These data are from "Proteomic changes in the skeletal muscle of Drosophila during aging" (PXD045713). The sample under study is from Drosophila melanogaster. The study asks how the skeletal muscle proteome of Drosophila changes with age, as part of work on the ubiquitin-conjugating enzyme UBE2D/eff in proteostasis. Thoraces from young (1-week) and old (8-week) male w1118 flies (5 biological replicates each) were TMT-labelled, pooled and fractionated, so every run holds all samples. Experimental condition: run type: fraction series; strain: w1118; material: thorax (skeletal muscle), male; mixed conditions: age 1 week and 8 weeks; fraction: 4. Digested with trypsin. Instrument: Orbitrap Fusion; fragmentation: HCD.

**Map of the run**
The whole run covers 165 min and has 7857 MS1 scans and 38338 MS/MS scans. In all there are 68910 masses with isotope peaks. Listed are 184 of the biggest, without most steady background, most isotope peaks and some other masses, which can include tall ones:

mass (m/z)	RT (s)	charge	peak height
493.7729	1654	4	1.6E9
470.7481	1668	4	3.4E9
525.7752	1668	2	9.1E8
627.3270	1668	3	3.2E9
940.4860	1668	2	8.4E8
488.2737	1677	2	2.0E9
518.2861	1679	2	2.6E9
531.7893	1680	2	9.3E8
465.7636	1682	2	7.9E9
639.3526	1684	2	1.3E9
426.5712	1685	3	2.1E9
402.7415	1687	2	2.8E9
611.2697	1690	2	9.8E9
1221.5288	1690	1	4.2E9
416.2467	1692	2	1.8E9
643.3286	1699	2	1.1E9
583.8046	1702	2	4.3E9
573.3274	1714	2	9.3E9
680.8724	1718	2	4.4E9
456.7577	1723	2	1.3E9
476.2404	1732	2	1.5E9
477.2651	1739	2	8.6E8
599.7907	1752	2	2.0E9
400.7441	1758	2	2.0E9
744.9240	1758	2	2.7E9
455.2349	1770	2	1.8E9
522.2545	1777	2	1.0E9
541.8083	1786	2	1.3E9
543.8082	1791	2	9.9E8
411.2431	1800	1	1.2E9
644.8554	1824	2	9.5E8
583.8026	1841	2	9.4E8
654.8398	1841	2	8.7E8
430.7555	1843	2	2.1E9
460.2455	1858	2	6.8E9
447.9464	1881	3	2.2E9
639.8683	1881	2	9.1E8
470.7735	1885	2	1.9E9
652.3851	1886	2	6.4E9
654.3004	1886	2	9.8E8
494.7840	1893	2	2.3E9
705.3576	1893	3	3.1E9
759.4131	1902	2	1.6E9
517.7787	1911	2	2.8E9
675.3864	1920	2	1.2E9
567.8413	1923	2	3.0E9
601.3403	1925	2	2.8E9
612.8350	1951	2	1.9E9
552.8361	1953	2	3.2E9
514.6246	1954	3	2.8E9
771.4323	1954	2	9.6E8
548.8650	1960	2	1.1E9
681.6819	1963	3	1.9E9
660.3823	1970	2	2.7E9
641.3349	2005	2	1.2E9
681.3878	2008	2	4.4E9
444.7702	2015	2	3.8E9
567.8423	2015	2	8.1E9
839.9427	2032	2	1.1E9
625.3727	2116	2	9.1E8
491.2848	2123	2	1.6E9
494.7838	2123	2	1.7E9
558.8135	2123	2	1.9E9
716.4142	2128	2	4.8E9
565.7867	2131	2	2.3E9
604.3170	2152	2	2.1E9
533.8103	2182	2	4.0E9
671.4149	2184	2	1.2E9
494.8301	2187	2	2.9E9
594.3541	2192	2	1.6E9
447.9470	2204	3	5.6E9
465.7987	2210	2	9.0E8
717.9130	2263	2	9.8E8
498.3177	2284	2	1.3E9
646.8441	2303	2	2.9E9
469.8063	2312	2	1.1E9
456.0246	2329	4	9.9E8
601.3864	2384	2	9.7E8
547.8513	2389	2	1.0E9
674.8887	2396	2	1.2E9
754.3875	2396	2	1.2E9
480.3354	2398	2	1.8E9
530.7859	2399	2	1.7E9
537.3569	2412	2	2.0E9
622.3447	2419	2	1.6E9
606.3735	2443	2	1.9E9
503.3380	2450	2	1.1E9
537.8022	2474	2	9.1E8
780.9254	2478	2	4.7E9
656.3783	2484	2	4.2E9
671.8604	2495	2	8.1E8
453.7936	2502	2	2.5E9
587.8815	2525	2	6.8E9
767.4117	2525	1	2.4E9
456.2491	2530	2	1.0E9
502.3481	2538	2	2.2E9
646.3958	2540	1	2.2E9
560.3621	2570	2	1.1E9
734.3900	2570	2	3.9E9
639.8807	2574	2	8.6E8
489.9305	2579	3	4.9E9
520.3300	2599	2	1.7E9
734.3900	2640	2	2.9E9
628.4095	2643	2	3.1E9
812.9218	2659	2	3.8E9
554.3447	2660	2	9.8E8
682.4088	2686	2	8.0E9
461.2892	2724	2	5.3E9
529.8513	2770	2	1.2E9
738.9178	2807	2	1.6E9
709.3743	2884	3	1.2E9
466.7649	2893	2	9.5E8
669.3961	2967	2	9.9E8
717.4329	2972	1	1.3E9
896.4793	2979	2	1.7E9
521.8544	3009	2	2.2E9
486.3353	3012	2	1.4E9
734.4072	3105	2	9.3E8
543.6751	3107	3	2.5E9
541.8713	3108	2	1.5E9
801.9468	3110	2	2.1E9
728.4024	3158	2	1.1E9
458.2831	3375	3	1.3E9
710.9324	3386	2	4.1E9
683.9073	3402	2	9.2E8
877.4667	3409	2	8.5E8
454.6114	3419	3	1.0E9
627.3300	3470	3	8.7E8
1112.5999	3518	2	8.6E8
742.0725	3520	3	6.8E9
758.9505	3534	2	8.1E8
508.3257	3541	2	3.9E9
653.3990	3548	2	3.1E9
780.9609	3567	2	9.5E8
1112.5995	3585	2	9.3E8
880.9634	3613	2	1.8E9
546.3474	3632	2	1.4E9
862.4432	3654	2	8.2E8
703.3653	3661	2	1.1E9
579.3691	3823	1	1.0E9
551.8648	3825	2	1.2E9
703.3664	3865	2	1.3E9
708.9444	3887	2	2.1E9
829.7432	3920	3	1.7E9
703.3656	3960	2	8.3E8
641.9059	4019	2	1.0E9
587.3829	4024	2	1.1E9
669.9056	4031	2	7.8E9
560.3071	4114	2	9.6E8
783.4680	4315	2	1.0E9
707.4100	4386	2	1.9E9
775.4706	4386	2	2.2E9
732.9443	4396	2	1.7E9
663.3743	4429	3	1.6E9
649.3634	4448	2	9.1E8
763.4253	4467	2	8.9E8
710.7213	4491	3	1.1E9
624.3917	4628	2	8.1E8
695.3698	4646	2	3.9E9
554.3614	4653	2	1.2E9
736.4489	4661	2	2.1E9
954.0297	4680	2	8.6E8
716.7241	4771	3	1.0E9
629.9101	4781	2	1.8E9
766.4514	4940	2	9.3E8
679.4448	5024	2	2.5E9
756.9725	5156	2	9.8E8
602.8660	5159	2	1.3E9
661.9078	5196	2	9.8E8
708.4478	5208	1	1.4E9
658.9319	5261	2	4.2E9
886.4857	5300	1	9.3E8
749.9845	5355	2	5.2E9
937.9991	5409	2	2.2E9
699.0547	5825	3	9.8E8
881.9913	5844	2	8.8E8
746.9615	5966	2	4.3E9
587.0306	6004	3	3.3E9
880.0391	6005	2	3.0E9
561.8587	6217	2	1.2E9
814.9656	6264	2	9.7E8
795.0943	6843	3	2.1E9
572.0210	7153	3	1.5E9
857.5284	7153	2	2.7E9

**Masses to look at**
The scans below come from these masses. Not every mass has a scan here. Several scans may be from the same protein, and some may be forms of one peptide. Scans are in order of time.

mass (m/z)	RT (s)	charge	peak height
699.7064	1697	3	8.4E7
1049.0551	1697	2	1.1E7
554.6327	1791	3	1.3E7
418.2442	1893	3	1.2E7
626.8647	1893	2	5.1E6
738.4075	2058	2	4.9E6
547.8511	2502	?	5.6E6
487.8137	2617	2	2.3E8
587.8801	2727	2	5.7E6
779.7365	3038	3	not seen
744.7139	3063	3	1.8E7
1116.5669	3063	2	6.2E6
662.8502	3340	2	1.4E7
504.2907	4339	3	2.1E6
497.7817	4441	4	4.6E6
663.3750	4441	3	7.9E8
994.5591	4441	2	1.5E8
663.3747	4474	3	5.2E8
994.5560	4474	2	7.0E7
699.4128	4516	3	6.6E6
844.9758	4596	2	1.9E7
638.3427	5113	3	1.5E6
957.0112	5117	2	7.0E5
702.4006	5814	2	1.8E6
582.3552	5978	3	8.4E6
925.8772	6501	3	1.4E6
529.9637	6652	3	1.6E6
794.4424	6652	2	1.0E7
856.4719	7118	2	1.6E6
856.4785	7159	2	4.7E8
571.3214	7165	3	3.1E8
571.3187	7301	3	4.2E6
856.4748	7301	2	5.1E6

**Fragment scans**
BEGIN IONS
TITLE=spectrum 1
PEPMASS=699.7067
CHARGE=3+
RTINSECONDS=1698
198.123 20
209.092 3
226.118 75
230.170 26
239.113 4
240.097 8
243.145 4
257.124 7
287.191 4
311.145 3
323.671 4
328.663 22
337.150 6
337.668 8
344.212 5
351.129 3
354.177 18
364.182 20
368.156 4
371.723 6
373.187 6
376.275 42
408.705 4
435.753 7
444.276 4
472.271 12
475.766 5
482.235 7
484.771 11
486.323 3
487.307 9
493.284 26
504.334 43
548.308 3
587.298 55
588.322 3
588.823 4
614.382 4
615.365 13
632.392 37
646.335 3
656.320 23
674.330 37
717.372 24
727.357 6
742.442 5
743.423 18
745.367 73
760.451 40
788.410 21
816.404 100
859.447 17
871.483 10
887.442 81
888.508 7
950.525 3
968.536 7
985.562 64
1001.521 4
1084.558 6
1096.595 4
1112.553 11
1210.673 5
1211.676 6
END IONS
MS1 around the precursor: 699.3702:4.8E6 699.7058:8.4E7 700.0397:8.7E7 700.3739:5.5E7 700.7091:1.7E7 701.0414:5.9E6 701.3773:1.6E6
Top candidate: [+229.1629]-GGQDSAAAPQPQQQQK[+229.1629] (confidence 99%)
Source protein: Protein argonaute-2 (AGO2, Q9VUQ5)
Fragment assignments: y1+ (376.275), y2+ (504.334), y3+ (632.392), y4+ (760.451), y5+ (888.508), y6+ (985.562), y6++ (493.284), y8+ (1210.673), b1+ (287.191), b2+ (344.212), b3+ (472.271), b4+ (587.298), b5+ (674.330), b6+ (745.367), b7+ (816.404), b8+ (887.442), b10+ (1112.553), y2-H2O+ (486.323), y2-NH3+ (487.307), y3-H2O+ (614.382), y3-NH3+ (615.365), y4-H2O+ (742.442), y4-NH3+ (743.423), y5-NH3+ (871.483), y6-NH3+ (968.536), y6-NH3++ (484.771), y7-NH3+ (1096.595), b5-H2O+ (656.320), b6-H2O+ (727.357), a3+ (444.276), a5+ (646.335), a6+ (717.372), a7+ (788.410), a8+ (859.447), a10+ (1084.558), internal PQ-CO (198.123), internal PQ (226.118), internal QQ (257.124), internal QPQ (354.177), internal QPQQ (482.235), intact tag (230.170), y8+ isotope (1211.676)

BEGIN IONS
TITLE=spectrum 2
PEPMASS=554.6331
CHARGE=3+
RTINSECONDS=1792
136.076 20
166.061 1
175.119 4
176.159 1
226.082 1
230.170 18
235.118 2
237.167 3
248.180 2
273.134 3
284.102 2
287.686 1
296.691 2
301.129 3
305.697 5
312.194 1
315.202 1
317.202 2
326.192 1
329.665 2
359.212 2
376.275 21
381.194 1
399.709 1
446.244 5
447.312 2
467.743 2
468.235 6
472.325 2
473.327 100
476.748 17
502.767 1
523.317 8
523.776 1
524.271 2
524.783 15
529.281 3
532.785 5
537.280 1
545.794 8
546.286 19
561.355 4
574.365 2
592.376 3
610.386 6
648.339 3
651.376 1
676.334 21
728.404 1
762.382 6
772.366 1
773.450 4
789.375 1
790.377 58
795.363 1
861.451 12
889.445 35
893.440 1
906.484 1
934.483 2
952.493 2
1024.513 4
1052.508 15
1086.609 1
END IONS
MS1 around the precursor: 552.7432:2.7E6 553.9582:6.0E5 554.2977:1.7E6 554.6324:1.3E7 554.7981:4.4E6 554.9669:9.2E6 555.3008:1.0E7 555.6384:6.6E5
Top candidate: [+229.1629]-SETENVYHPK[+229.1629] (confidence 99%)
Source protein: E3 ubiquitin-protein ligase hyd (hyd, P51592)
Fragment assignments: y1+ (376.275), y2+ (473.327), y2++ (237.167), y3+ (610.386), y3++ (305.697), y4+ (773.450), b1+ (317.202), b2+ (446.244), b4+ (676.334), b5+ (790.377), b6+ (889.445), b7+ (1052.508), y3-H2O+ (592.376), b3-H2O+ (529.281), b5-H2O+ (772.366), a4+ (648.339), a5+ (762.382), a6+ (861.451), a7+ (1024.513), internal HP (235.118), internal YH-CO (273.134), internal YH (301.129), immonium Y (136.076), intact tag (230.170)

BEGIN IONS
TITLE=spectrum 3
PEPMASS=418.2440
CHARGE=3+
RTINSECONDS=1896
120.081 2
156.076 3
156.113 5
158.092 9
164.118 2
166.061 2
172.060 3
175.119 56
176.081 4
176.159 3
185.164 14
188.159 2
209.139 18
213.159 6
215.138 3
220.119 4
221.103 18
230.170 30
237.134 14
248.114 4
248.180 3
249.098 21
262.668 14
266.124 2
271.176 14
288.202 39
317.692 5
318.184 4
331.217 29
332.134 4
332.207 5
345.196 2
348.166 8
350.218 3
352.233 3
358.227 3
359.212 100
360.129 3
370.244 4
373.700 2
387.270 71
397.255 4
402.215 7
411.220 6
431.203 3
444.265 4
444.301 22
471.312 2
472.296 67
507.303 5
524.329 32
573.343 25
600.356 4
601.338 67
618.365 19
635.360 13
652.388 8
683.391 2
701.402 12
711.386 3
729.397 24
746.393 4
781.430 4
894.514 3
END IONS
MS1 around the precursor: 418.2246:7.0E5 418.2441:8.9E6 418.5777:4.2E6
Top candidate: [+229.1629]-ELEQHVIR (confidence 99%)
Source protein: Protein Nazo (Nazo, Q9VHT9)
Fragment assignments: y1+ (175.119), y2+ (288.202), y3+ (387.270), y4+ (524.329), y4++ (262.668), y5+ (652.388), y6+ (781.430), y7+ (894.514), b1+ (359.212), b2+ (472.296), b3+ (601.338), b4+ (729.397), y1-NH3+ (158.092), y2-NH3+ (271.176), y3-NH3+ (370.244), y4-NH3+ (507.303), y5-NH3+ (635.360), y5-NH3++ (318.184), b4-H2O+ (711.386), a1+ (331.217), a2+ (444.301), a3+ (573.343), a4+ (701.402), internal VI-CO (185.164), internal HV-CO (209.139), internal VI (213.159), internal HV (237.134), internal QH (266.124), internal HVI (350.218), intact tag (230.170)

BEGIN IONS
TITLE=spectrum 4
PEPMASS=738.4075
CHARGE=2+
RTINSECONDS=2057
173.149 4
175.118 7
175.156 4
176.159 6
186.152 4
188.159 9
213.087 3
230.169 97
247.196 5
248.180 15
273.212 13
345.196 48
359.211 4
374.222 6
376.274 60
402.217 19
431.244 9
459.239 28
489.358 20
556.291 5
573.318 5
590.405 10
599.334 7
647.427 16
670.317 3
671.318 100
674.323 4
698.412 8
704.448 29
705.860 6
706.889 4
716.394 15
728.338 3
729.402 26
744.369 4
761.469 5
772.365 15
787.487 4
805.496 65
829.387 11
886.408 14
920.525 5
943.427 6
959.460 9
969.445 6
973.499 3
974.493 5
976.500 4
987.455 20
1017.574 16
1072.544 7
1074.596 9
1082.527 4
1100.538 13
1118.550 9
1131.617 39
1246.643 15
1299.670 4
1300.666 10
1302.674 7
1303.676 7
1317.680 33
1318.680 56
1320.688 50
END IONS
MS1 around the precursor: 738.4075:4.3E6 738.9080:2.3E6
Top candidate: [+229.1629]-DGGPDTGGTLK[+229.1629] (confidence 99%)
Source protein: LD24616p (cno, Q95TT5)
Fragment assignments: y1+ (376.274), y2+ (489.358), y3+ (590.405), y4+ (647.427), y5+ (704.448), y6+ (805.496), y7+ (920.525), y8+ (1017.574), y9+ (1074.596), y10+ (1131.617), b1+ (345.196), b2+ (402.217), b3+ (459.239), b4+ (556.291), b5+ (671.318), b6+ (772.365), b7+ (829.387), b8+ (886.408), b9+ (987.455), b10+ (1100.538), y6-H2O+ (787.487), b9-H2O+ (969.445), b10-H2O+ (1082.527), a2+ (374.222), a3+ (431.244), a6+ (744.369), a9+ (959.460), a10+ (1072.544), parent-H2O++ (729.402), internal PD (213.087), intact tag (230.169)

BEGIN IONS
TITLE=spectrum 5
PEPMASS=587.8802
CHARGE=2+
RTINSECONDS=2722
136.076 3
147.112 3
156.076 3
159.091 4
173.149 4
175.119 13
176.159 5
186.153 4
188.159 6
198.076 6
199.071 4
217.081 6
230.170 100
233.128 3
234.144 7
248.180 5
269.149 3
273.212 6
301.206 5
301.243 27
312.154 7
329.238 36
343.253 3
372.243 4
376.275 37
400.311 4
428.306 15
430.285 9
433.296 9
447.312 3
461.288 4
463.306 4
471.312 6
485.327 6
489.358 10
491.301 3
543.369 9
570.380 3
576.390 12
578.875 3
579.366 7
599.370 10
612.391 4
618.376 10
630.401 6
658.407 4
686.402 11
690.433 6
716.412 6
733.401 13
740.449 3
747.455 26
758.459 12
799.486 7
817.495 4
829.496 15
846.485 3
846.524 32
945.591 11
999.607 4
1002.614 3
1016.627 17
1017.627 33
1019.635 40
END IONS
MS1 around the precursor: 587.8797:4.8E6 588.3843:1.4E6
Top candidate: [+229.1629]-VVGNSLK[+229.1629] (confidence 99%)
Source protein: Tropomyosin-2 (Tm2, P09491)
Fragment assignments: y1+ (376.275), y2+ (489.358), y3+ (576.390), y4+ (690.433), y5+ (747.455), y6+ (846.524), b1+ (329.238), b2+ (428.306), b3+ (485.327), b4+ (599.370), b5+ (686.402), b6+ (799.486), y6-NH3+ (829.496), a1+ (301.243), a2+ (400.311), a5+ (658.407), parent-H2O++ (578.875), parent-NH3++ (579.366), intact tag (230.170)

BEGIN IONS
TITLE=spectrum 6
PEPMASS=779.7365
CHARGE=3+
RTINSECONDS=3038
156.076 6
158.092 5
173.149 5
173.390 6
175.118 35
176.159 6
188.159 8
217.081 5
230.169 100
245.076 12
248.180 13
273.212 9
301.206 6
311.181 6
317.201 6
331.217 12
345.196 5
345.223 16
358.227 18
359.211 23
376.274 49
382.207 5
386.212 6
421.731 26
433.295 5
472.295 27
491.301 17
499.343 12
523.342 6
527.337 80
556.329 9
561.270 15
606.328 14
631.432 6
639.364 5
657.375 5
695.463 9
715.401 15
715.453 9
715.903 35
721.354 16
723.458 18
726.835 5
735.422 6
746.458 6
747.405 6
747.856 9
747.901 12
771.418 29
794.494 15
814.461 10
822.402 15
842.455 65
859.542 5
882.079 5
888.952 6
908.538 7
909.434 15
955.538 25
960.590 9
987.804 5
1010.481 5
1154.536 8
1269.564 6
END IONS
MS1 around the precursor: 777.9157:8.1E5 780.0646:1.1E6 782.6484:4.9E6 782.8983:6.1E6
Top candidate: [+229.1629]-QPTTNAILDGSTSTDDDK[+229.1629] (confidence 90%)
Source protein: FI19480p1 (Dmel\CG7565, Q9VSC9)
Fragment assignments: y1+ (376.274), y2+ (491.301), y3+ (606.328), y4+ (721.354), y5+ (822.402), y6+ (909.434), y7+ (1010.481), y9+ (1154.536), y10+ (1269.564), b1+ (358.227), b3+ (556.329), b4+ (657.375), b5+ (771.418), b6+ (842.455), b7+ (955.538), b4-H2O+ (639.364), a6+ (814.461), intact tag (230.169)

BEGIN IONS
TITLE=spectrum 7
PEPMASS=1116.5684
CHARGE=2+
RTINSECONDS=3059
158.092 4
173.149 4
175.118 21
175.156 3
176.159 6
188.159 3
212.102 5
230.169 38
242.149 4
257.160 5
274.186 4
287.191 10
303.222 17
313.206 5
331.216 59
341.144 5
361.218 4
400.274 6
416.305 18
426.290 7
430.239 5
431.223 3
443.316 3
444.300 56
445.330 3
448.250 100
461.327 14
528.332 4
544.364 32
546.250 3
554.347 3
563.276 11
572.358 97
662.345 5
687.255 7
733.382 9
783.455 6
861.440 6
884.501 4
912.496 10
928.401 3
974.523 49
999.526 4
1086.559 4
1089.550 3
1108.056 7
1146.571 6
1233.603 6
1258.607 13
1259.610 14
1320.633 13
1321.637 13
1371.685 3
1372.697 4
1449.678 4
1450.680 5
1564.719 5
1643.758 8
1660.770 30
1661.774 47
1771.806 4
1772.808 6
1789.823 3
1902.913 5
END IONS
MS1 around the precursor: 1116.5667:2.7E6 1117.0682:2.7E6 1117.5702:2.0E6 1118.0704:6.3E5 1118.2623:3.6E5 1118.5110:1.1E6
Top candidate: [+229.1629]-TLQPNESSGDLQAVDSSVR (confidence 99%)
Source protein: Sodium chloride cotransporter 69, isoform E (Ncc69, M9PI37)
Fragment assignments: y1+ (175.118), y2+ (274.186), y3+ (361.218), y4+ (448.250), y5+ (563.276), y6+ (662.345), y7+ (733.382), y8+ (861.440), y9+ (974.523), y10+ (1089.550), y11+ (1146.571), y12+ (1233.603), y13+ (1320.633), y14+ (1449.678), y16+ (1660.770), b1+ (331.216), b2+ (444.300), b3+ (572.358), b5+ (783.455), b6+ (912.496), b7+ (999.526), b8+ (1086.559), b10+ (1258.607), b11+ (1371.685), y1-NH3+ (158.092), y2-NH3+ (257.160), y4-H2O+ (430.239), y4-NH3+ (431.223), y5-NH3+ (546.250), y16-NH3+ (1643.758), y17-NH3+ (1771.806), b2-H2O+ (426.290), b3-H2O+ (554.347), a1+ (303.222), a2+ (416.305), a3+ (544.364), a6+ (884.501), parent-NH3++ (1108.056), internal PN (212.102), internal LQ (242.149), internal PNE (341.144), intact tag (230.169), b10+ isotope (1259.610), y13+ isotope (1321.637), b11+ isotope (1372.697), y14+ isotope (1450.680), y16+ isotope (1661.774), y17-NH3+ isotope (1772.808)

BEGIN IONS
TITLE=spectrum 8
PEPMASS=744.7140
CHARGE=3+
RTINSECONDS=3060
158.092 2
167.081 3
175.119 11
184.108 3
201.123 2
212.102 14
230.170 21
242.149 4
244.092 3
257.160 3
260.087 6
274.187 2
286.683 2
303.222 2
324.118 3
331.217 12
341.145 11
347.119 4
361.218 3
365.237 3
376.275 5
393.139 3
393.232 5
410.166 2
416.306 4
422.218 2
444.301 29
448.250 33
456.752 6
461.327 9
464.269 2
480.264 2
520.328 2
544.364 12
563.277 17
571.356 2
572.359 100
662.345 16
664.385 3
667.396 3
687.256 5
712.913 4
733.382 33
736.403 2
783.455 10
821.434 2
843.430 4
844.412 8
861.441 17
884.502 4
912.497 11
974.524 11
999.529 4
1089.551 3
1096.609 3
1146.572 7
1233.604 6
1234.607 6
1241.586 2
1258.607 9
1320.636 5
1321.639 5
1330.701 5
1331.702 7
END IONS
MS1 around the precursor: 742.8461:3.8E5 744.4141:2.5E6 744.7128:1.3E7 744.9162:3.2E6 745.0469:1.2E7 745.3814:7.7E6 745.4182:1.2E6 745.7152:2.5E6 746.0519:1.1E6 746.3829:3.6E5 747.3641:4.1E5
Same neutral mass as scan 7, at another charge and at about the same time. The peaks in common include scan 7's y6+, y7+, y8+, y9+, y10+, y11+, y12+ and y13+.
Top candidate: [+229.1629]-TLQPNESSGDLQAVDSSVR (confidence 99%)
Source protein: Sodium chloride cotransporter 69, isoform E (Ncc69, M9PI37)
Fragment assignments: y1+ (175.119), y2+ (274.187), y3+ (361.218), y4+ (448.250), y5+ (563.277), y6+ (662.345), y7+ (733.382), y8+ (861.441), y9+ (974.524), y10+ (1089.551), y11+ (1146.572), y12+ (1233.604), y13+ (1320.636), b1+ (331.217), b2+ (444.301), b3+ (572.359), b5+ (783.455), b6+ (912.497), b7+ (999.529), b10+ (1258.607), y1-NH3+ (158.092), y2-NH3+ (257.160), y8-H2O+ (843.430), y8-NH3+ (844.412), y8-H2O++ (422.218), b10-NH3+ (1241.586), a1+ (303.222), a2+ (416.306), a3+ (544.364), a6+ (884.502), internal PN-CO (184.108), internal PN (212.102), internal LQ (242.149), internal NE (244.092), internal SGD (260.087), internal PNE (341.145), internal SSGD (347.119), intact tag (230.170), y12+ isotope (1234.607), y13+ isotope (1321.639)

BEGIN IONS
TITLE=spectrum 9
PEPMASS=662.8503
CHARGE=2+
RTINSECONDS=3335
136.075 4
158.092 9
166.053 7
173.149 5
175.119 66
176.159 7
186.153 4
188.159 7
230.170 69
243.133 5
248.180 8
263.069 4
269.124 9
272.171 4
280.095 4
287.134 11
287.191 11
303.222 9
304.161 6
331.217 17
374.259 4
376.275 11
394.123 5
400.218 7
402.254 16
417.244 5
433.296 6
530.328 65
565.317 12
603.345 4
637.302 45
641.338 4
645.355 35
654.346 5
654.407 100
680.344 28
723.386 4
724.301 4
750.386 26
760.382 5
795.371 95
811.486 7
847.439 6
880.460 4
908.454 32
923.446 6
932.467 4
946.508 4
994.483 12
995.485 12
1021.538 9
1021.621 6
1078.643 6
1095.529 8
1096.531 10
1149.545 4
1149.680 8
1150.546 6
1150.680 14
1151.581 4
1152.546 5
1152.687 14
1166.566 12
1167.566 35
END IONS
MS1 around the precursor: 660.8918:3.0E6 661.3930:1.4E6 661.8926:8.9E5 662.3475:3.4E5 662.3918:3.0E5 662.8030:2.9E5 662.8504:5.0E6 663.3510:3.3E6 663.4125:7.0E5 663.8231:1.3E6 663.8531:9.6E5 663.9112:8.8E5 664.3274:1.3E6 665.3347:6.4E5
Top candidate: [+229.1629]-TAYDDLLER (confidence 99%)
Source protein: Short neuropeptide F (sNPF, Q9VIQ0)
Fragment assignments: y1+ (175.119), y2+ (304.161), y3+ (417.244), y4+ (530.328), y5+ (645.355), y6+ (760.382), y7+ (923.446), y8+ (994.483), b1+ (331.217), b2+ (402.254), b3+ (565.317), b4+ (680.344), b5+ (795.371), b6+ (908.454), b7+ (1021.538), y1-NH3+ (158.092), y2-NH3+ (287.134), y3-NH3+ (400.218), a1+ (303.222), a2+ (374.259), a6+ (880.460), internal LE (243.133), internal YDD (394.123), immonium Y (136.075), intact tag (230.170), y8+ isotope (995.485)

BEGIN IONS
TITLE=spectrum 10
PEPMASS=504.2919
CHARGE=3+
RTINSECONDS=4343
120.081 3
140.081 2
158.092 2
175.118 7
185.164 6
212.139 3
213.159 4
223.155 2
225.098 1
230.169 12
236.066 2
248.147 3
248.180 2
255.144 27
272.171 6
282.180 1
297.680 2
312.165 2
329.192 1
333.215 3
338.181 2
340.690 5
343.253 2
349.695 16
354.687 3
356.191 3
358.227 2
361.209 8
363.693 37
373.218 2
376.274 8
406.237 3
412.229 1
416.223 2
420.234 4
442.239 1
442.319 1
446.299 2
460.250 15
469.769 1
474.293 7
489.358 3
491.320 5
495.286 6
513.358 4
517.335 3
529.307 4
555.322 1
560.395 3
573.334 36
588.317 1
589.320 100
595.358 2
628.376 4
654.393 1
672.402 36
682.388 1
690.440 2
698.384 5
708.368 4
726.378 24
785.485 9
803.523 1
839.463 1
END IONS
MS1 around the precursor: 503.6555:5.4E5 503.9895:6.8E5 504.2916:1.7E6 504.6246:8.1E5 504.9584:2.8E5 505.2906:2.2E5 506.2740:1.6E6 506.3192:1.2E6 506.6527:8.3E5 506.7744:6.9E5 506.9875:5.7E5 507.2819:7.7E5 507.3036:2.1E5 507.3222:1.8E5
Top candidate: [+229.1629]-MLDHLVISTPR (confidence 99%)
Source protein: Serine/threonine-protein kinase mTor (mTor, Q9VK45)
Fragment assignments: y1+ (175.118), y2+ (272.171), y3+ (373.218), y4+ (460.250), y5+ (573.334), y6+ (672.402), y7+ (785.485), b1+ (361.209), b2+ (474.293), b3+ (589.320), b4+ (726.378), b4++ (363.693), b5+ (839.463), b5++ (420.234), b6++ (469.769), y1-NH3+ (158.092), y2-NH3+ (255.144), y3-NH3+ (356.191), y4-H2O+ (442.239), y5-H2O+ (555.322), y6-H2O+ (654.393), b4-H2O+ (708.368), b4-H2O++ (354.687), a1+ (333.215), a2+ (446.299), a4+ (698.384), internal LV-CO (185.164), internal LV (213.159), intact tag (230.169)

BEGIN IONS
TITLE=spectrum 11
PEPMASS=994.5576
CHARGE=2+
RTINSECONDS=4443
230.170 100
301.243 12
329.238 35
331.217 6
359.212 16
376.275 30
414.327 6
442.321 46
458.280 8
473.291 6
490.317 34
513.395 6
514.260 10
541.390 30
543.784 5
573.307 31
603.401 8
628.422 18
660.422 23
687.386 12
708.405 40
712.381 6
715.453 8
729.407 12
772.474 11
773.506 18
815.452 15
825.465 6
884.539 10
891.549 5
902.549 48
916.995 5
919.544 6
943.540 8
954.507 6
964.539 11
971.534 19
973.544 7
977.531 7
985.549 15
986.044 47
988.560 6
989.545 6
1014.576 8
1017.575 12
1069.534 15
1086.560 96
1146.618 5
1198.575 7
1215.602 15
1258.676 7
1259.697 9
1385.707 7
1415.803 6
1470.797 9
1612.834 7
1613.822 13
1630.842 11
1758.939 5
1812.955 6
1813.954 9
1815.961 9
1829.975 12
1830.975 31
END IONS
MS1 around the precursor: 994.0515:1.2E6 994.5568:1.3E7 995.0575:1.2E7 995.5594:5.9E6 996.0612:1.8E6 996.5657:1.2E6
Top candidate: [+229.1629]-EVDRLEDELGINK[+229.1629] (confidence 99%)
Source protein: a variant or close relative of Tropomyosin-2 (Tm2, P09491)
Fragment assignments: y1+ (376.275), y2+ (490.317), y3+ (603.401), y4+ (660.422), y5+ (773.506), y6+ (902.549), y7+ (1017.575), y8+ (1146.618), y9+ (1259.697), y10+ (1415.803), y10++ (708.405), y12++ (815.452), b1+ (359.212), b2+ (458.280), b3+ (573.307), b4+ (729.407), b6+ (971.534), b7+ (1086.560), b7++ (543.784), b8+ (1215.602), b10+ (1385.707), b12+ (1612.834), y2-NH3+ (473.291), y6-H2O+ (884.539), b4-NH3+ (712.381), b5-NH3+ (825.465), b6-NH3+ (954.507), b7-NH3+ (1069.534), b8-NH3+ (1198.575), a1+ (331.217), a6+ (943.540), parent-H2O++ (985.549), parent-NH3++ (986.044), internal DRLE (514.260), intact tag (230.170)

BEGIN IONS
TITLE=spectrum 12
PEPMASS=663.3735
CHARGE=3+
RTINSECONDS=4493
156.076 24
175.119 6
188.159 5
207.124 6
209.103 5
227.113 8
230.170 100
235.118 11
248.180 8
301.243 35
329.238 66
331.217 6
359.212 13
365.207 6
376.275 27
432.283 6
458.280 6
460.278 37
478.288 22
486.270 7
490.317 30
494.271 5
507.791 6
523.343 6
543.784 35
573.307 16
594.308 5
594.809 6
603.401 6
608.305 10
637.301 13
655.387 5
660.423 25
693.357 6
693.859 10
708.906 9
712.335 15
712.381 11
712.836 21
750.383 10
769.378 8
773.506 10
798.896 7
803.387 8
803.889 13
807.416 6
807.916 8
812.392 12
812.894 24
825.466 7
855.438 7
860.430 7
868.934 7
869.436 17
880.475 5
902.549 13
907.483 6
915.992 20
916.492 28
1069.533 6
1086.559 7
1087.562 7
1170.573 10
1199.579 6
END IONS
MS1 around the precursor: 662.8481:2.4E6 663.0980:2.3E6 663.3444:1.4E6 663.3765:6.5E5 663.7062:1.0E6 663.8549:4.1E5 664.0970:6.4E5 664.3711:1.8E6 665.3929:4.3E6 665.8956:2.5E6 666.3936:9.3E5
The same neutral mass as scan 11, at another charge. Shared peaks include that scan's b7+, b7++, y1+, y2+, y3+, y4+, y5+ and y6+.
Top candidate: [+229.1629]-EVDRLEDELGINK[+229.1629] (confidence 99%)
Source protein: a variant or close relative of Tropomyosin-2 (Tm2, P09491)
Fragment assignments: y1+ (376.275), y2+ (490.317), y3+ (603.401), y4+ (660.423), y5+ (773.506), y6+ (902.549), b1+ (359.212), b2+ (458.280), b3+ (573.307), b4++ (365.207), b6++ (486.270), b7+ (1086.559), b7++ (543.784), b8++ (608.305), b10++ (693.357), b4-NH3+ (712.381), b5-NH3+ (825.466), b7-NH3+ (1069.533), a1+ (331.217), intact tag (230.170), b10++ isotope (693.859), b7+ isotope (1087.562)

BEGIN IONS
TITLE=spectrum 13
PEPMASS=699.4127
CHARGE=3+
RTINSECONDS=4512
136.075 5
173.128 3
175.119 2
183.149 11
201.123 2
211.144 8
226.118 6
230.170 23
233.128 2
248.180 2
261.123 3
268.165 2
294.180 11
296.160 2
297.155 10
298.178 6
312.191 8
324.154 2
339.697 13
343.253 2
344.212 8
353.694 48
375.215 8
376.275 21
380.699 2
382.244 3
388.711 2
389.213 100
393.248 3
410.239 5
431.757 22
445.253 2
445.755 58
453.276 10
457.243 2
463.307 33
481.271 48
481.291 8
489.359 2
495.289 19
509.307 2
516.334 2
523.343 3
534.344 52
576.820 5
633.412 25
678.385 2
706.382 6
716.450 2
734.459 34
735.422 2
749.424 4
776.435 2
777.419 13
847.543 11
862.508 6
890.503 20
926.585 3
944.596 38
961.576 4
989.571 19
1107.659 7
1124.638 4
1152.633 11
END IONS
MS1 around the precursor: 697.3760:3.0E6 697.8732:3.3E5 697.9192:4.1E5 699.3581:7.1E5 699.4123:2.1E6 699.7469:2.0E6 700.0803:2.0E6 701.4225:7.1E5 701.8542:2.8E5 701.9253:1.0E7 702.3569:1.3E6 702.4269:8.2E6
Top candidate: [+229.1629]-NHPQALVYPLTVASK[+229.1629] (confidence 99%)
Source protein: Serine/threonine-protein kinase mTor (mTor, Q9VK45)
Fragment assignments: y1+ (376.275), y2+ (463.307), y3+ (534.344), y4+ (633.412), y5+ (734.459), y6+ (847.543), y7+ (944.596), y8+ (1107.659), b1+ (344.212), b2+ (481.271), b4+ (706.382), b4++ (353.694), b5+ (777.419), b5++ (389.213), b6+ (890.503), b6++ (445.755), b7+ (989.571), b7++ (495.289), b8+ (1152.633), b8++ (576.820), y3-H2O+ (516.334), y5-H2O+ (716.450), y7-H2O+ (926.585), b5-NH3++ (380.699), a2+ (453.276), a4+ (678.385), a5+ (749.424), a6+ (862.508), a7+ (961.576), a8+ (1124.638), internal TV-CO (173.128), internal PL-CO (183.149), internal TV (201.123), internal PL (211.144), internal PQ (226.118), internal YP-CO (233.128), internal YP (261.123), internal PLT-H2O (294.180), internal PQA (297.155), internal PLT (312.191), internal PQAL (410.239), internal PQALV (509.307), immonium Y (136.075), intact tag (230.170)

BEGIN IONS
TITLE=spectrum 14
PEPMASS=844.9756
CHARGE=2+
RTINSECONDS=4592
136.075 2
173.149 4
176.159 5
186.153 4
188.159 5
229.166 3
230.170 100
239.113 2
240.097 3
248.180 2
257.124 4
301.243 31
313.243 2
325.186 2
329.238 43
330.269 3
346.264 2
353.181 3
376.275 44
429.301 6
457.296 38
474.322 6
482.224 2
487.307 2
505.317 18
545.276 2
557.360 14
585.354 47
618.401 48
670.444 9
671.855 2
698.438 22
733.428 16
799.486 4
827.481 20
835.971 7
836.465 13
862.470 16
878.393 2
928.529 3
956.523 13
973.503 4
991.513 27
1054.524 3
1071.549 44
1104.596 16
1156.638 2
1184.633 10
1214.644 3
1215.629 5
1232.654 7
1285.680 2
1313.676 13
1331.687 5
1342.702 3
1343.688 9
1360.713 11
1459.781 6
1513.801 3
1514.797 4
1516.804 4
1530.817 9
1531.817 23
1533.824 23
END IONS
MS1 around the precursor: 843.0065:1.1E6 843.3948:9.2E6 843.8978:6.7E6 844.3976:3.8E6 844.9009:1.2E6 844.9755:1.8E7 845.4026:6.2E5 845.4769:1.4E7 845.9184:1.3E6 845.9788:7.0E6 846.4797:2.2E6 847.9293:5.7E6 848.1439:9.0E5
Top candidate: [+229.1629]-VQQIEEDLEK[+229.1629] (confidence 99%)
Source protein: Tropomyosin-2 (Tm2, P09491)
Fragment assignments: y1+ (376.275), y2+ (505.317), y3+ (618.401), y4+ (733.428), y5+ (862.470), y6+ (991.513), y7+ (1104.596), y8+ (1232.654), y9+ (1360.713), b1+ (329.238), b2+ (457.296), b3+ (585.354), b4+ (698.438), b5+ (827.481), b6+ (956.523), b7+ (1071.549), b8+ (1184.633), b9+ (1313.676), y2-H2O+ (487.307), y6-H2O+ (973.503), y8-H2O+ (1214.644), y8-NH3+ (1215.629), y9-H2O+ (1342.702), y9-NH3+ (1343.688), y9-H2O++ (671.855), b7-NH3+ (1054.524), a1+ (301.243), a2+ (429.301), a3+ (557.360), a4+ (670.444), a5+ (799.486), a6+ (928.529), a8+ (1156.638), a9+ (1285.680), parent-H2O++ (835.971), parent-NH3++ (836.465), internal QQ (257.124), intact tag (230.170)

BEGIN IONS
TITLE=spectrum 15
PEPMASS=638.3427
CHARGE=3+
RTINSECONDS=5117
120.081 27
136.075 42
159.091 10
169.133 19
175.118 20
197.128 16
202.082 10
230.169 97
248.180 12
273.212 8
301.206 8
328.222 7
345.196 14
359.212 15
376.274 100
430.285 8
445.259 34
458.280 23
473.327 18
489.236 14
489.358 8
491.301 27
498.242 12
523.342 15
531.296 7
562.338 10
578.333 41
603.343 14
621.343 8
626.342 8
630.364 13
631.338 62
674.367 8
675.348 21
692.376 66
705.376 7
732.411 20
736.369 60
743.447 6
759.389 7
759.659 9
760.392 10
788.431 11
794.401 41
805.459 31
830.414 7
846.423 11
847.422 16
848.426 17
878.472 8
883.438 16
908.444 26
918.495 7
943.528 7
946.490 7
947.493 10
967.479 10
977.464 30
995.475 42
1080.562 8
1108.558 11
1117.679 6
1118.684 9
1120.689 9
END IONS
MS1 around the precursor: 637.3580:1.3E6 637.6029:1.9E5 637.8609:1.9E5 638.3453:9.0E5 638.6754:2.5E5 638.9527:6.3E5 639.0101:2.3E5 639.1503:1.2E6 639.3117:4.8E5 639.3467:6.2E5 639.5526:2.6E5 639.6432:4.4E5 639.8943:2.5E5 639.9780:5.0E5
Top candidate: [+229.1629]-SQWYNSLLNSDK[+229.1629] (confidence 99%)
Source protein: Short neuropeptide F (sNPF, Q9VIQ0)
Fragment assignments: y1+ (376.274), y2+ (491.301), y3+ (578.333), y4+ (692.376), y5+ (805.459), b2+ (445.259), b3+ (631.338), b4+ (794.401), b5+ (908.444), b6+ (995.475), b7+ (1108.558), y4-H2O+ (674.367), y4-NH3+ (675.348), y5-NH3+ (788.431), b6-H2O+ (977.464), a3+ (603.343), a6+ (967.479), a7+ (1080.562), internal NS (202.082), immonium Y (136.075), immonium W (159.091), intact tag (230.169)

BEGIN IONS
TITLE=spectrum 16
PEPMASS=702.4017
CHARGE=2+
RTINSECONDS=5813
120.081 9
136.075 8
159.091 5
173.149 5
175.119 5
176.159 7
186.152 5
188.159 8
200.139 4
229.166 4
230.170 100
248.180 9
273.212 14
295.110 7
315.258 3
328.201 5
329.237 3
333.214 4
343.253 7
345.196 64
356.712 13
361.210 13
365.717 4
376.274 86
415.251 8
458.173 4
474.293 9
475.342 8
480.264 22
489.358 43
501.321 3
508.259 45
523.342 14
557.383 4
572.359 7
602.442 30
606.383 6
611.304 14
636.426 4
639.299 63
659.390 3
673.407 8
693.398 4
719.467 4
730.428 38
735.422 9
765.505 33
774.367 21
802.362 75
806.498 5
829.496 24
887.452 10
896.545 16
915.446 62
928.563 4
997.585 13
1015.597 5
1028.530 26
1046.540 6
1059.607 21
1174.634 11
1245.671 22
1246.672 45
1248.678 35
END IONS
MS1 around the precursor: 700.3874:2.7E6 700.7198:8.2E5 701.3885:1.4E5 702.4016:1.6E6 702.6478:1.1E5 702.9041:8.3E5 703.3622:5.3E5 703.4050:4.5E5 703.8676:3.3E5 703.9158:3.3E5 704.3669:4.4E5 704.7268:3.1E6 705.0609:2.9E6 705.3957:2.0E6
Top candidate: [+229.1629]-DYMYLLK[+229.1629] (confidence 99%)
Source protein: Serine/threonine-protein kinase mTor (mTor, Q9VK45)
Fragment assignments: y1+ (376.274), y2+ (489.358), y3+ (602.442), y4+ (765.505), y5+ (896.545), y6+ (1059.607), b1+ (345.196), b2+ (508.259), b3+ (639.299), b4+ (802.362), b5+ (915.446), b6+ (1028.530), a2+ (480.264), a3+ (611.304), a4+ (774.367), a5+ (887.452), parent-H2O++ (693.398), internal YM (295.110), internal YMY (458.173), immonium Y (136.075), intact tag (230.170)

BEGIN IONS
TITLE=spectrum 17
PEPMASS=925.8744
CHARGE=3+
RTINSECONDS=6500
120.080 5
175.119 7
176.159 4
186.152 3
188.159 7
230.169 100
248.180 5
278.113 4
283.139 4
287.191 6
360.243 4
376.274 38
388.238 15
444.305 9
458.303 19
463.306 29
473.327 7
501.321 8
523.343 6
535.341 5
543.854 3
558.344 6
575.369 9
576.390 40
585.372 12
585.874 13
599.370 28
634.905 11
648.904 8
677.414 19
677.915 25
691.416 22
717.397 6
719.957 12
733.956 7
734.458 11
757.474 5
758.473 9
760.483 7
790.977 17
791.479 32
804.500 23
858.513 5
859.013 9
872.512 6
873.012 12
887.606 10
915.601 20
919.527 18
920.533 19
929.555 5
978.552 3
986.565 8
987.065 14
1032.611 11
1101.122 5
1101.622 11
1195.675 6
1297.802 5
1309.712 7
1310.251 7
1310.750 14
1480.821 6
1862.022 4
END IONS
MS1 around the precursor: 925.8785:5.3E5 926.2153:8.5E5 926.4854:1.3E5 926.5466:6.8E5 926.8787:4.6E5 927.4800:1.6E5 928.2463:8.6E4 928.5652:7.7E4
Top candidate: [+229.1629]-GTIGK[+229.1629]PGQVGINYLDLDLSK[+229.1629] (confidence 99%)
Source protein: Protein argonaute-2 (AGO2, Q9VUQ5)
Fragment assignments: y1+ (376.274), y2+ (463.306), y3+ (576.390), y4+ (691.416), y5+ (804.500), y6+ (919.527), y7+ (1032.611), y8+ (1195.675), y9+ (1309.712), b1+ (287.191), b2+ (388.238), b3+ (501.321), b4+ (558.344), b5+ (915.601), b5++ (458.303), b7++ (535.341), b8++ (599.370), b9++ (648.904), b10++ (677.414), b11++ (733.956), b12++ (790.977), b13++ (872.512), b15++ (986.565), y16-NH3++ (1101.122), b14-NH3++ (920.533), a2+ (360.243), a3+ (473.327), a5+ (887.606), internal NY (278.113), internal PGQ (283.139), intact tag (230.169), b10++ isotope (677.915), b11++ isotope (734.458), b12++ isotope (791.479), b13++ isotope (873.012), b15++ isotope (987.065), y16-NH3++ isotope (1101.622)

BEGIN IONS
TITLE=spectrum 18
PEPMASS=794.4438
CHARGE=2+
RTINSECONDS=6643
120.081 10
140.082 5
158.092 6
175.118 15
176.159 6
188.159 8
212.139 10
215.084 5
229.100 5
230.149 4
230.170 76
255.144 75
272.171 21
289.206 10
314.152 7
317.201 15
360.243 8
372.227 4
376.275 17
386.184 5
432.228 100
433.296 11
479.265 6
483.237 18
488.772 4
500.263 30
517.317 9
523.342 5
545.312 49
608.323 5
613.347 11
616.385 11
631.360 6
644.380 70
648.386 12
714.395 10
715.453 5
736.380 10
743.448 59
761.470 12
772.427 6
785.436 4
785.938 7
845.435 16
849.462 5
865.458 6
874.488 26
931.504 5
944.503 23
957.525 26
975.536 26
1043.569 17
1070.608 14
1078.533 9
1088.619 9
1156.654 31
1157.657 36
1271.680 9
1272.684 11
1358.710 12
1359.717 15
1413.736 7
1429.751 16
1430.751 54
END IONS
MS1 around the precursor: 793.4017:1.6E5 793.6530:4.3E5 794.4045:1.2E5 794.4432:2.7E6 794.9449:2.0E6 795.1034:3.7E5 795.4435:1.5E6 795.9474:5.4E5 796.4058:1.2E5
Top candidate: [+229.1629]-SDLVVMTLPMPR (confidence 99%)
Source protein: Sodium chloride cotransporter 69, isoform E (Ncc69, M9PI37)
Fragment assignments: y1+ (175.118), y2+ (272.171), y4+ (500.263), y5+ (613.347), y6+ (714.395), y7+ (845.435), y8+ (944.503), y9+ (1043.569), y10+ (1156.654), y11+ (1271.680), b1+ (317.201), b2+ (432.228), b3+ (545.312), b4+ (644.380), b5+ (743.448), b6+ (874.488), b7+ (975.536), b8+ (1088.619), y1-NH3+ (158.092), y2-NH3+ (255.144), y3-NH3+ (386.184), y4-NH3+ (483.237), b7-H2O+ (957.525), b8-H2O+ (1070.608), a1+ (289.206), a3+ (517.317), a4+ (616.385), a5+ (715.453), parent-H2O++ (785.436), internal PM (229.100), intact tag (230.170), parent-H2O++ isotope (785.938), y10+ isotope (1157.657), y11+ isotope (1272.684)

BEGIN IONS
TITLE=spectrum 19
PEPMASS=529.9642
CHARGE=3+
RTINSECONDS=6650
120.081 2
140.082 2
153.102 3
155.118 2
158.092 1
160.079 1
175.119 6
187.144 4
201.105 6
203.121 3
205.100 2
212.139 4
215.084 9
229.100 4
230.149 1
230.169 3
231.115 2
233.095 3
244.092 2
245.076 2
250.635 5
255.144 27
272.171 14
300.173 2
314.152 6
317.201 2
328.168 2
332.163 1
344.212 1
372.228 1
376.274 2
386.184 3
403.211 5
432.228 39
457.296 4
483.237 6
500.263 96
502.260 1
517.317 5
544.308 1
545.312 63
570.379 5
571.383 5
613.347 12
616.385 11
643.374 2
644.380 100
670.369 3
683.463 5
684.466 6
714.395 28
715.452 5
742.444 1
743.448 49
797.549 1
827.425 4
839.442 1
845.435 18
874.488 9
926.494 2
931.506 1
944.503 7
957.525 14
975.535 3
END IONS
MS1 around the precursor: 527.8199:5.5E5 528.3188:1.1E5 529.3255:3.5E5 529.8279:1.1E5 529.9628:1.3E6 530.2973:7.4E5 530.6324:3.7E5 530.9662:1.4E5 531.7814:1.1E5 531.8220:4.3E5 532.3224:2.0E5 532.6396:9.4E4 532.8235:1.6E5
Same neutral mass as scan 18, at another charge and at about the same time. Recurring here: scan 18's b7+, y1+, y2+, y4+, y5+, y6+, y7+ and y8+.
Top candidate: [+229.1629]-SDLVVMTLPMPR (confidence 99%)
Source protein: Sodium chloride cotransporter 69, isoform E (Ncc69, M9PI37)
Fragment assignments: y1+ (175.119), y2+ (272.171), y3+ (403.211), y4+ (500.263), y4++ (250.635), y5+ (613.347), y6+ (714.395), y7+ (845.435), y8+ (944.503), b1+ (317.201), b2+ (432.228), b3+ (545.312), b4+ (644.380), b5+ (743.448), b6+ (874.488), b7+ (975.535), y1-NH3+ (158.092), y2-NH3+ (255.144), y3-NH3+ (386.184), y4-NH3+ (483.237), y7-H2O+ (827.425), y8-H2O+ (926.494), b7-H2O+ (957.525), a3+ (517.317), a4+ (616.385), a5+ (715.452), internal PM-CO (201.105), internal VM-CO (203.121), internal MT-CO (205.100), internal MT-H2O (215.084), internal PM (229.100), internal VM (231.115), internal MT (233.095), internal VMT-H2O (314.152), internal VMT (332.163), intact tag (230.169)

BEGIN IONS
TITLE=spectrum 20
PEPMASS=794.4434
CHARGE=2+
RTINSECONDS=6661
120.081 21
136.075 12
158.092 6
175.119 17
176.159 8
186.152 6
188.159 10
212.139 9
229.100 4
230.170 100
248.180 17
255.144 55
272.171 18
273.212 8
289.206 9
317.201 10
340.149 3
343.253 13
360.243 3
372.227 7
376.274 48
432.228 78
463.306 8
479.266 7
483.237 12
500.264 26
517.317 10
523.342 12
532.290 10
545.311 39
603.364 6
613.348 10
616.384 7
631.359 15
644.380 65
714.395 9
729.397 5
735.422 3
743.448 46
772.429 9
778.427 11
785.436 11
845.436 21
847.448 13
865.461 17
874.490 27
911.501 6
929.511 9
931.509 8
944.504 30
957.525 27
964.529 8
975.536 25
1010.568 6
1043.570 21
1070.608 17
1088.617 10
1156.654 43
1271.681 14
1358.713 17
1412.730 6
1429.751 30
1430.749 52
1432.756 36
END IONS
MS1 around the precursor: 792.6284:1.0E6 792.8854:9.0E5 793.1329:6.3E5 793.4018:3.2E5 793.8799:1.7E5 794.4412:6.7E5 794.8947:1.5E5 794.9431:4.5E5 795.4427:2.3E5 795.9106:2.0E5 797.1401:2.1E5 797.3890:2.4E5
The same precursor as scan 18 and at about the same time. Shared peaks include that scan's y4+, y5+, y6+, y7+, y8+, y9+, y10+ and y11+.
Top candidate: [+229.1629]-SDLVVMTLPMPR (confidence 99%)
Source protein: Sodium chloride cotransporter 69, isoform E (Ncc69, M9PI37)
Fragment assignments: y1+ (175.119), y2+ (272.171), y4+ (500.264), y5+ (613.348), y6+ (714.395), y7+ (845.436), y8+ (944.504), y9+ (1043.570), y10+ (1156.654), y11+ (1271.681), b1+ (317.201), b2+ (432.228), b3+ (545.311), b4+ (644.380), b5+ (743.448), b6+ (874.490), b7+ (975.536), b8+ (1088.617), y1-NH3+ (158.092), y2-NH3+ (255.144), y4-NH3+ (483.237), b7-H2O+ (957.525), b8-H2O+ (1070.608), a1+ (289.206), a3+ (517.317), a4+ (616.384), parent-H2O++ (785.436), internal PM (229.100), intact tag (230.170)

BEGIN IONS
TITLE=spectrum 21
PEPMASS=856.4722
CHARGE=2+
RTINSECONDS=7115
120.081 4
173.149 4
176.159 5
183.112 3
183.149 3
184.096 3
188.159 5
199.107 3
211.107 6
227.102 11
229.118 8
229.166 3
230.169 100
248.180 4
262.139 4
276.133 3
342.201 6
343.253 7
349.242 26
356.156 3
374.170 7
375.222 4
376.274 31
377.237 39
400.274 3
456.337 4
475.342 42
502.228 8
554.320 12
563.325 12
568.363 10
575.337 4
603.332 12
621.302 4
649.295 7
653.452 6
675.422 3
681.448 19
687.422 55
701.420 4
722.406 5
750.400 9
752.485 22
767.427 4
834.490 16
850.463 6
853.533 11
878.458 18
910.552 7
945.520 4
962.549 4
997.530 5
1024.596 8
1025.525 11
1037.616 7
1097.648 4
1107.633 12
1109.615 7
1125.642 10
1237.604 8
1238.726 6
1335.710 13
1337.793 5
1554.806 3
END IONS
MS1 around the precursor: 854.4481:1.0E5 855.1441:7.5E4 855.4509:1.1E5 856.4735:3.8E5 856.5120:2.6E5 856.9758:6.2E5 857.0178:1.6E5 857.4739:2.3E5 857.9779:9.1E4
Top candidate: [+229.1629]-FPEFQFPDVK[+229.1629] (confidence 99%)
Source protein: ATP synthase-coupling factor 6, mitochondrial (ATPsynCF6, Q24407)
Fragment assignments: y1+ (376.274), y2+ (475.342), y4+ (687.422), y5+ (834.490), y6+ (962.549), y7+ (1109.615), y9+ (1335.710), b1+ (377.237), b3+ (603.332), b4+ (750.400), b5+ (878.458), b6+ (1025.525), b8+ (1237.604), y6-NH3+ (945.520), a1+ (349.242), a3+ (575.337), a4+ (722.406), a5+ (850.463), a6+ (997.530), internal PE-CO (199.107), internal PE (227.102), internal FQ (276.133), internal PEF (374.170), internal PEFQ (502.228), internal PEFQF (649.295), immonium F (120.081), intact tag (230.169)

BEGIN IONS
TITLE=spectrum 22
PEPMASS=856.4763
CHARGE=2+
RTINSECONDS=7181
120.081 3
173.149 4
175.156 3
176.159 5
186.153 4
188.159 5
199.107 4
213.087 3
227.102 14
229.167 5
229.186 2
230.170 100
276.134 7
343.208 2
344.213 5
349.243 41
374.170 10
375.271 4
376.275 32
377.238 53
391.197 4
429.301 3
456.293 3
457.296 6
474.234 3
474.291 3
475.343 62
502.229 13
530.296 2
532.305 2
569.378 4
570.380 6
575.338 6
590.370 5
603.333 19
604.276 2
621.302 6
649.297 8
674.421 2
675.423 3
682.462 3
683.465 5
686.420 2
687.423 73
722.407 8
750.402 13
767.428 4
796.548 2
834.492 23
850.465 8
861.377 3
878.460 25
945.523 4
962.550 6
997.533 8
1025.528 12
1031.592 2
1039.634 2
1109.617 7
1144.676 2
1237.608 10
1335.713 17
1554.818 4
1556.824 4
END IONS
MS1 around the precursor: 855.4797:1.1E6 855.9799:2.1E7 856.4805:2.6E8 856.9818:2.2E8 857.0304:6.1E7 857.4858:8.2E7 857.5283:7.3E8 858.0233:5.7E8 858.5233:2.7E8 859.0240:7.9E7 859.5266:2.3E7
The same precursor as scan 21. Shared peaks include that scan's b8+, y1+, y2+, y4+, y5+, y6+, y7+ and y9+.
Top candidate: [+229.1629]-FPEFQFPDVK[+229.1629] (confidence 99%)
Source protein: ATP synthase-coupling factor 6, mitochondrial (ATPsynCF6, Q24407)
Fragment assignments: y1+ (376.275), y2+ (475.343), y3+ (590.370), y4+ (687.423), y5+ (834.492), y6+ (962.550), y7+ (1109.617), y9+ (1335.713), b1+ (377.238), b2+ (474.291), b3+ (603.333), b4+ (750.402), b5+ (878.460), b6+ (1025.528), b8+ (1237.608), y6-NH3+ (945.523), a1+ (349.243), a3+ (575.338), a4+ (722.407), a5+ (850.465), a6+ (997.533), internal PE-CO (199.107), internal PD (213.087), internal PE (227.102), internal FQ (276.134), internal PEF (374.170), internal PEFQ (502.229), internal PEFQF (649.297), immonium F (120.081), intact tag (230.170)

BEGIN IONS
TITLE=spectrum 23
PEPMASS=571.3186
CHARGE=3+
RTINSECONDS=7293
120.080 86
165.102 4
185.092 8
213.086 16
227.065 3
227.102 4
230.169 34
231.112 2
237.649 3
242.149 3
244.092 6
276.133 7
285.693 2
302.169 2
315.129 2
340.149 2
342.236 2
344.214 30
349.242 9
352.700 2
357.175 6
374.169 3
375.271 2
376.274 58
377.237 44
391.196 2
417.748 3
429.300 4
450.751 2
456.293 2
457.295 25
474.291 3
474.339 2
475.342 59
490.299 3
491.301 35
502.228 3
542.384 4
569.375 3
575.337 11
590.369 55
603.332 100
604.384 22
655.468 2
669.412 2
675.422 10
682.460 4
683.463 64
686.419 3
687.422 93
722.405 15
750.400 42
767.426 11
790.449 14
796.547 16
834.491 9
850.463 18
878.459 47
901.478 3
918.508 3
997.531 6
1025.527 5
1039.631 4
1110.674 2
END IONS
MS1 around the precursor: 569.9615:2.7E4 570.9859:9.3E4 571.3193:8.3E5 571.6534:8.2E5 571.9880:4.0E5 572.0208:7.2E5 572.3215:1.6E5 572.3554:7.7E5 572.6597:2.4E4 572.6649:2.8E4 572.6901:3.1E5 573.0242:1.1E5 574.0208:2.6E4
Same neutral mass as scan 22, in a different charge state, but 2 min later. The peaks in common include scan 22's b4+, b5+, b6+, y1+, y2+, y3+, y4+ and y5+.
Top candidate: [+229.1629]-FPEFQFPDVK[+229.1629] (confidence 99%)
Source protein: ATP synthase-coupling factor 6, mitochondrial (ATPsynCF6, Q24407)
Fragment assignments: y1+ (376.274), y2+ (475.342), y3+ (590.369), y4+ (687.422), y4++ (344.214), y5+ (834.491), y5++ (417.748), b1+ (377.237), b2+ (474.291), b3+ (603.332), b4+ (750.400), b5+ (878.459), b6+ (1025.527), y4-H2O+ (669.412), a1+ (349.242), a3+ (575.337), a4+ (722.405), a5+ (850.463), a6+ (997.531), internal PD-CO (185.092), internal PD (213.086), internal PE (227.102), internal FQ (276.133), internal PEF (374.169), internal PEFQ (502.228), immonium F (120.080), intact tag (230.169)
Probably mixed in: [+229.1629]-NLILLQDALDK[+229.1629] [z=3] - b2+ (457.295), y2+ (491.301), y3+ (604.384), y4+ (675.422), b4+ (683.463), y5+ (790.449), b5+ (796.547), y6+ (918.508), b7+ (1039.631), b8+ (1110.674)

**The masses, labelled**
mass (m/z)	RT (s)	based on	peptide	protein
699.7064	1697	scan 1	[+229.1629]-GGQDSAAAPQPQQQQK[+229.1629]	AGO2
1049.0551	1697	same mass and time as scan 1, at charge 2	[+229.1629]-GGQDSAAAPQPQQQQK[+229.1629]	AGO2
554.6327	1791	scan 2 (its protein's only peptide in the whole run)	[+229.1629]-SETENVYHPK[+229.1629]	hyd (rests on one peptide)
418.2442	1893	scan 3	[+229.1629]-ELEQHVIR	Nazo
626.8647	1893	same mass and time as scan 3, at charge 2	[+229.1629]-ELEQHVIR	Nazo
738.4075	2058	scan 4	[+229.1629]-DGGPDTGGTLK[+229.1629]	cno
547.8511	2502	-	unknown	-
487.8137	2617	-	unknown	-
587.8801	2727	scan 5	[+229.1629]-VVGNSLK[+229.1629]	Tm2
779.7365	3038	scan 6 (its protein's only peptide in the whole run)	[+229.1629]-QPTTNAILDGSTSTDDDK[+229.1629]	FI19480p1 (Q9VSC9) (rests on one peptide)
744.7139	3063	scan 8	[+229.1629]-TLQPNESSGDLQAVDSSVR	Ncc69
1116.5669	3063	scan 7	[+229.1629]-TLQPNESSGDLQAVDSSVR	Ncc69
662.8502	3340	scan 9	[+229.1629]-TAYDDLLER	sNPF
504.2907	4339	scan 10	[+229.1629]-MLDHLVISTPR	mTor
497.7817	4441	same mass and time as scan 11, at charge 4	[+229.1629]-EVDRLEDELGINK[+229.1629]	a variant or close relative of Tm2
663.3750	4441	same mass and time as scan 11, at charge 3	[+229.1629]-EVDRLEDELGINK[+229.1629]	a variant or close relative of Tm2
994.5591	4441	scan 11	[+229.1629]-EVDRLEDELGINK[+229.1629]	a variant or close relative of Tm2
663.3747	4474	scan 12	[+229.1629]-EVDRLEDELGINK[+229.1629]	a variant or close relative of Tm2
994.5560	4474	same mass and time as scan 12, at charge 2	[+229.1629]-EVDRLEDELGINK[+229.1629]	a variant or close relative of Tm2
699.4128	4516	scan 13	[+229.1629]-NHPQALVYPLTVASK[+229.1629]	mTor
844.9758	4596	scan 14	[+229.1629]-VQQIEEDLEK[+229.1629]	Tm2
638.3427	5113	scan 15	[+229.1629]-SQWYNSLLNSDK[+229.1629]	sNPF
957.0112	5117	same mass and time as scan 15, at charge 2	[+229.1629]-SQWYNSLLNSDK[+229.1629]	sNPF
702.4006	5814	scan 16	[+229.1629]-DYMYLLK[+229.1629]	mTor
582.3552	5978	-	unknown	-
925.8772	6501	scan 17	[+229.1629]-GTIGK[+229.1629]PGQVGINYLDLDLSK[+229.1629]	AGO2
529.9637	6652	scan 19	[+229.1629]-SDLVVMTLPMPR	Ncc69
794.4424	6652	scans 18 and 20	[+229.1629]-SDLVVMTLPMPR	Ncc69
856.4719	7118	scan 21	[+229.1629]-FPEFQFPDVK[+229.1629]	ATPsynCF6
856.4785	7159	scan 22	[+229.1629]-FPEFQFPDVK[+229.1629]	ATPsynCF6
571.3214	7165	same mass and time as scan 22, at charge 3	[+229.1629]-FPEFQFPDVK[+229.1629]	ATPsynCF6
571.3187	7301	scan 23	[+229.1629]-FPEFQFPDVK[+229.1629]	ATPsynCF6
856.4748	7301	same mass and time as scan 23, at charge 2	[+229.1629]-FPEFQFPDVK[+229.1629]	ATPsynCF6

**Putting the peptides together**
- Scans 1 and 17: 2 peptides of Protein argonaute-2 (AGO2, Q9VUQ5). These scans cover residues 10-25 and 408-427 of its 1214 residues.
- Scans 5, 11, 12 and 14: 3 peptides of Tropomyosin-2 (Tm2, P09491) or of its close relatives.
- Scans 7, 8, 18, 19 and 20: 2 peptides of Sodium chloride cotransporter 69, isoform E (Ncc69, M9PI37). These scans cover residues 868-886 and 1158-1169 of its 1207 residues.
- Scans 9 and 15: 2 peptides of Short neuropeptide F (sNPF, Q9VIQ0). These scans cover residues 124-132 and 193-204 of its 281 residues.
- Scans 10, 13 and 16: 3 peptides of Serine/threonine-protein kinase mTor (mTor, Q9VK45). These scans cover residues 732-742, 1888-1902 and 2102-2108 of its 2470 residues.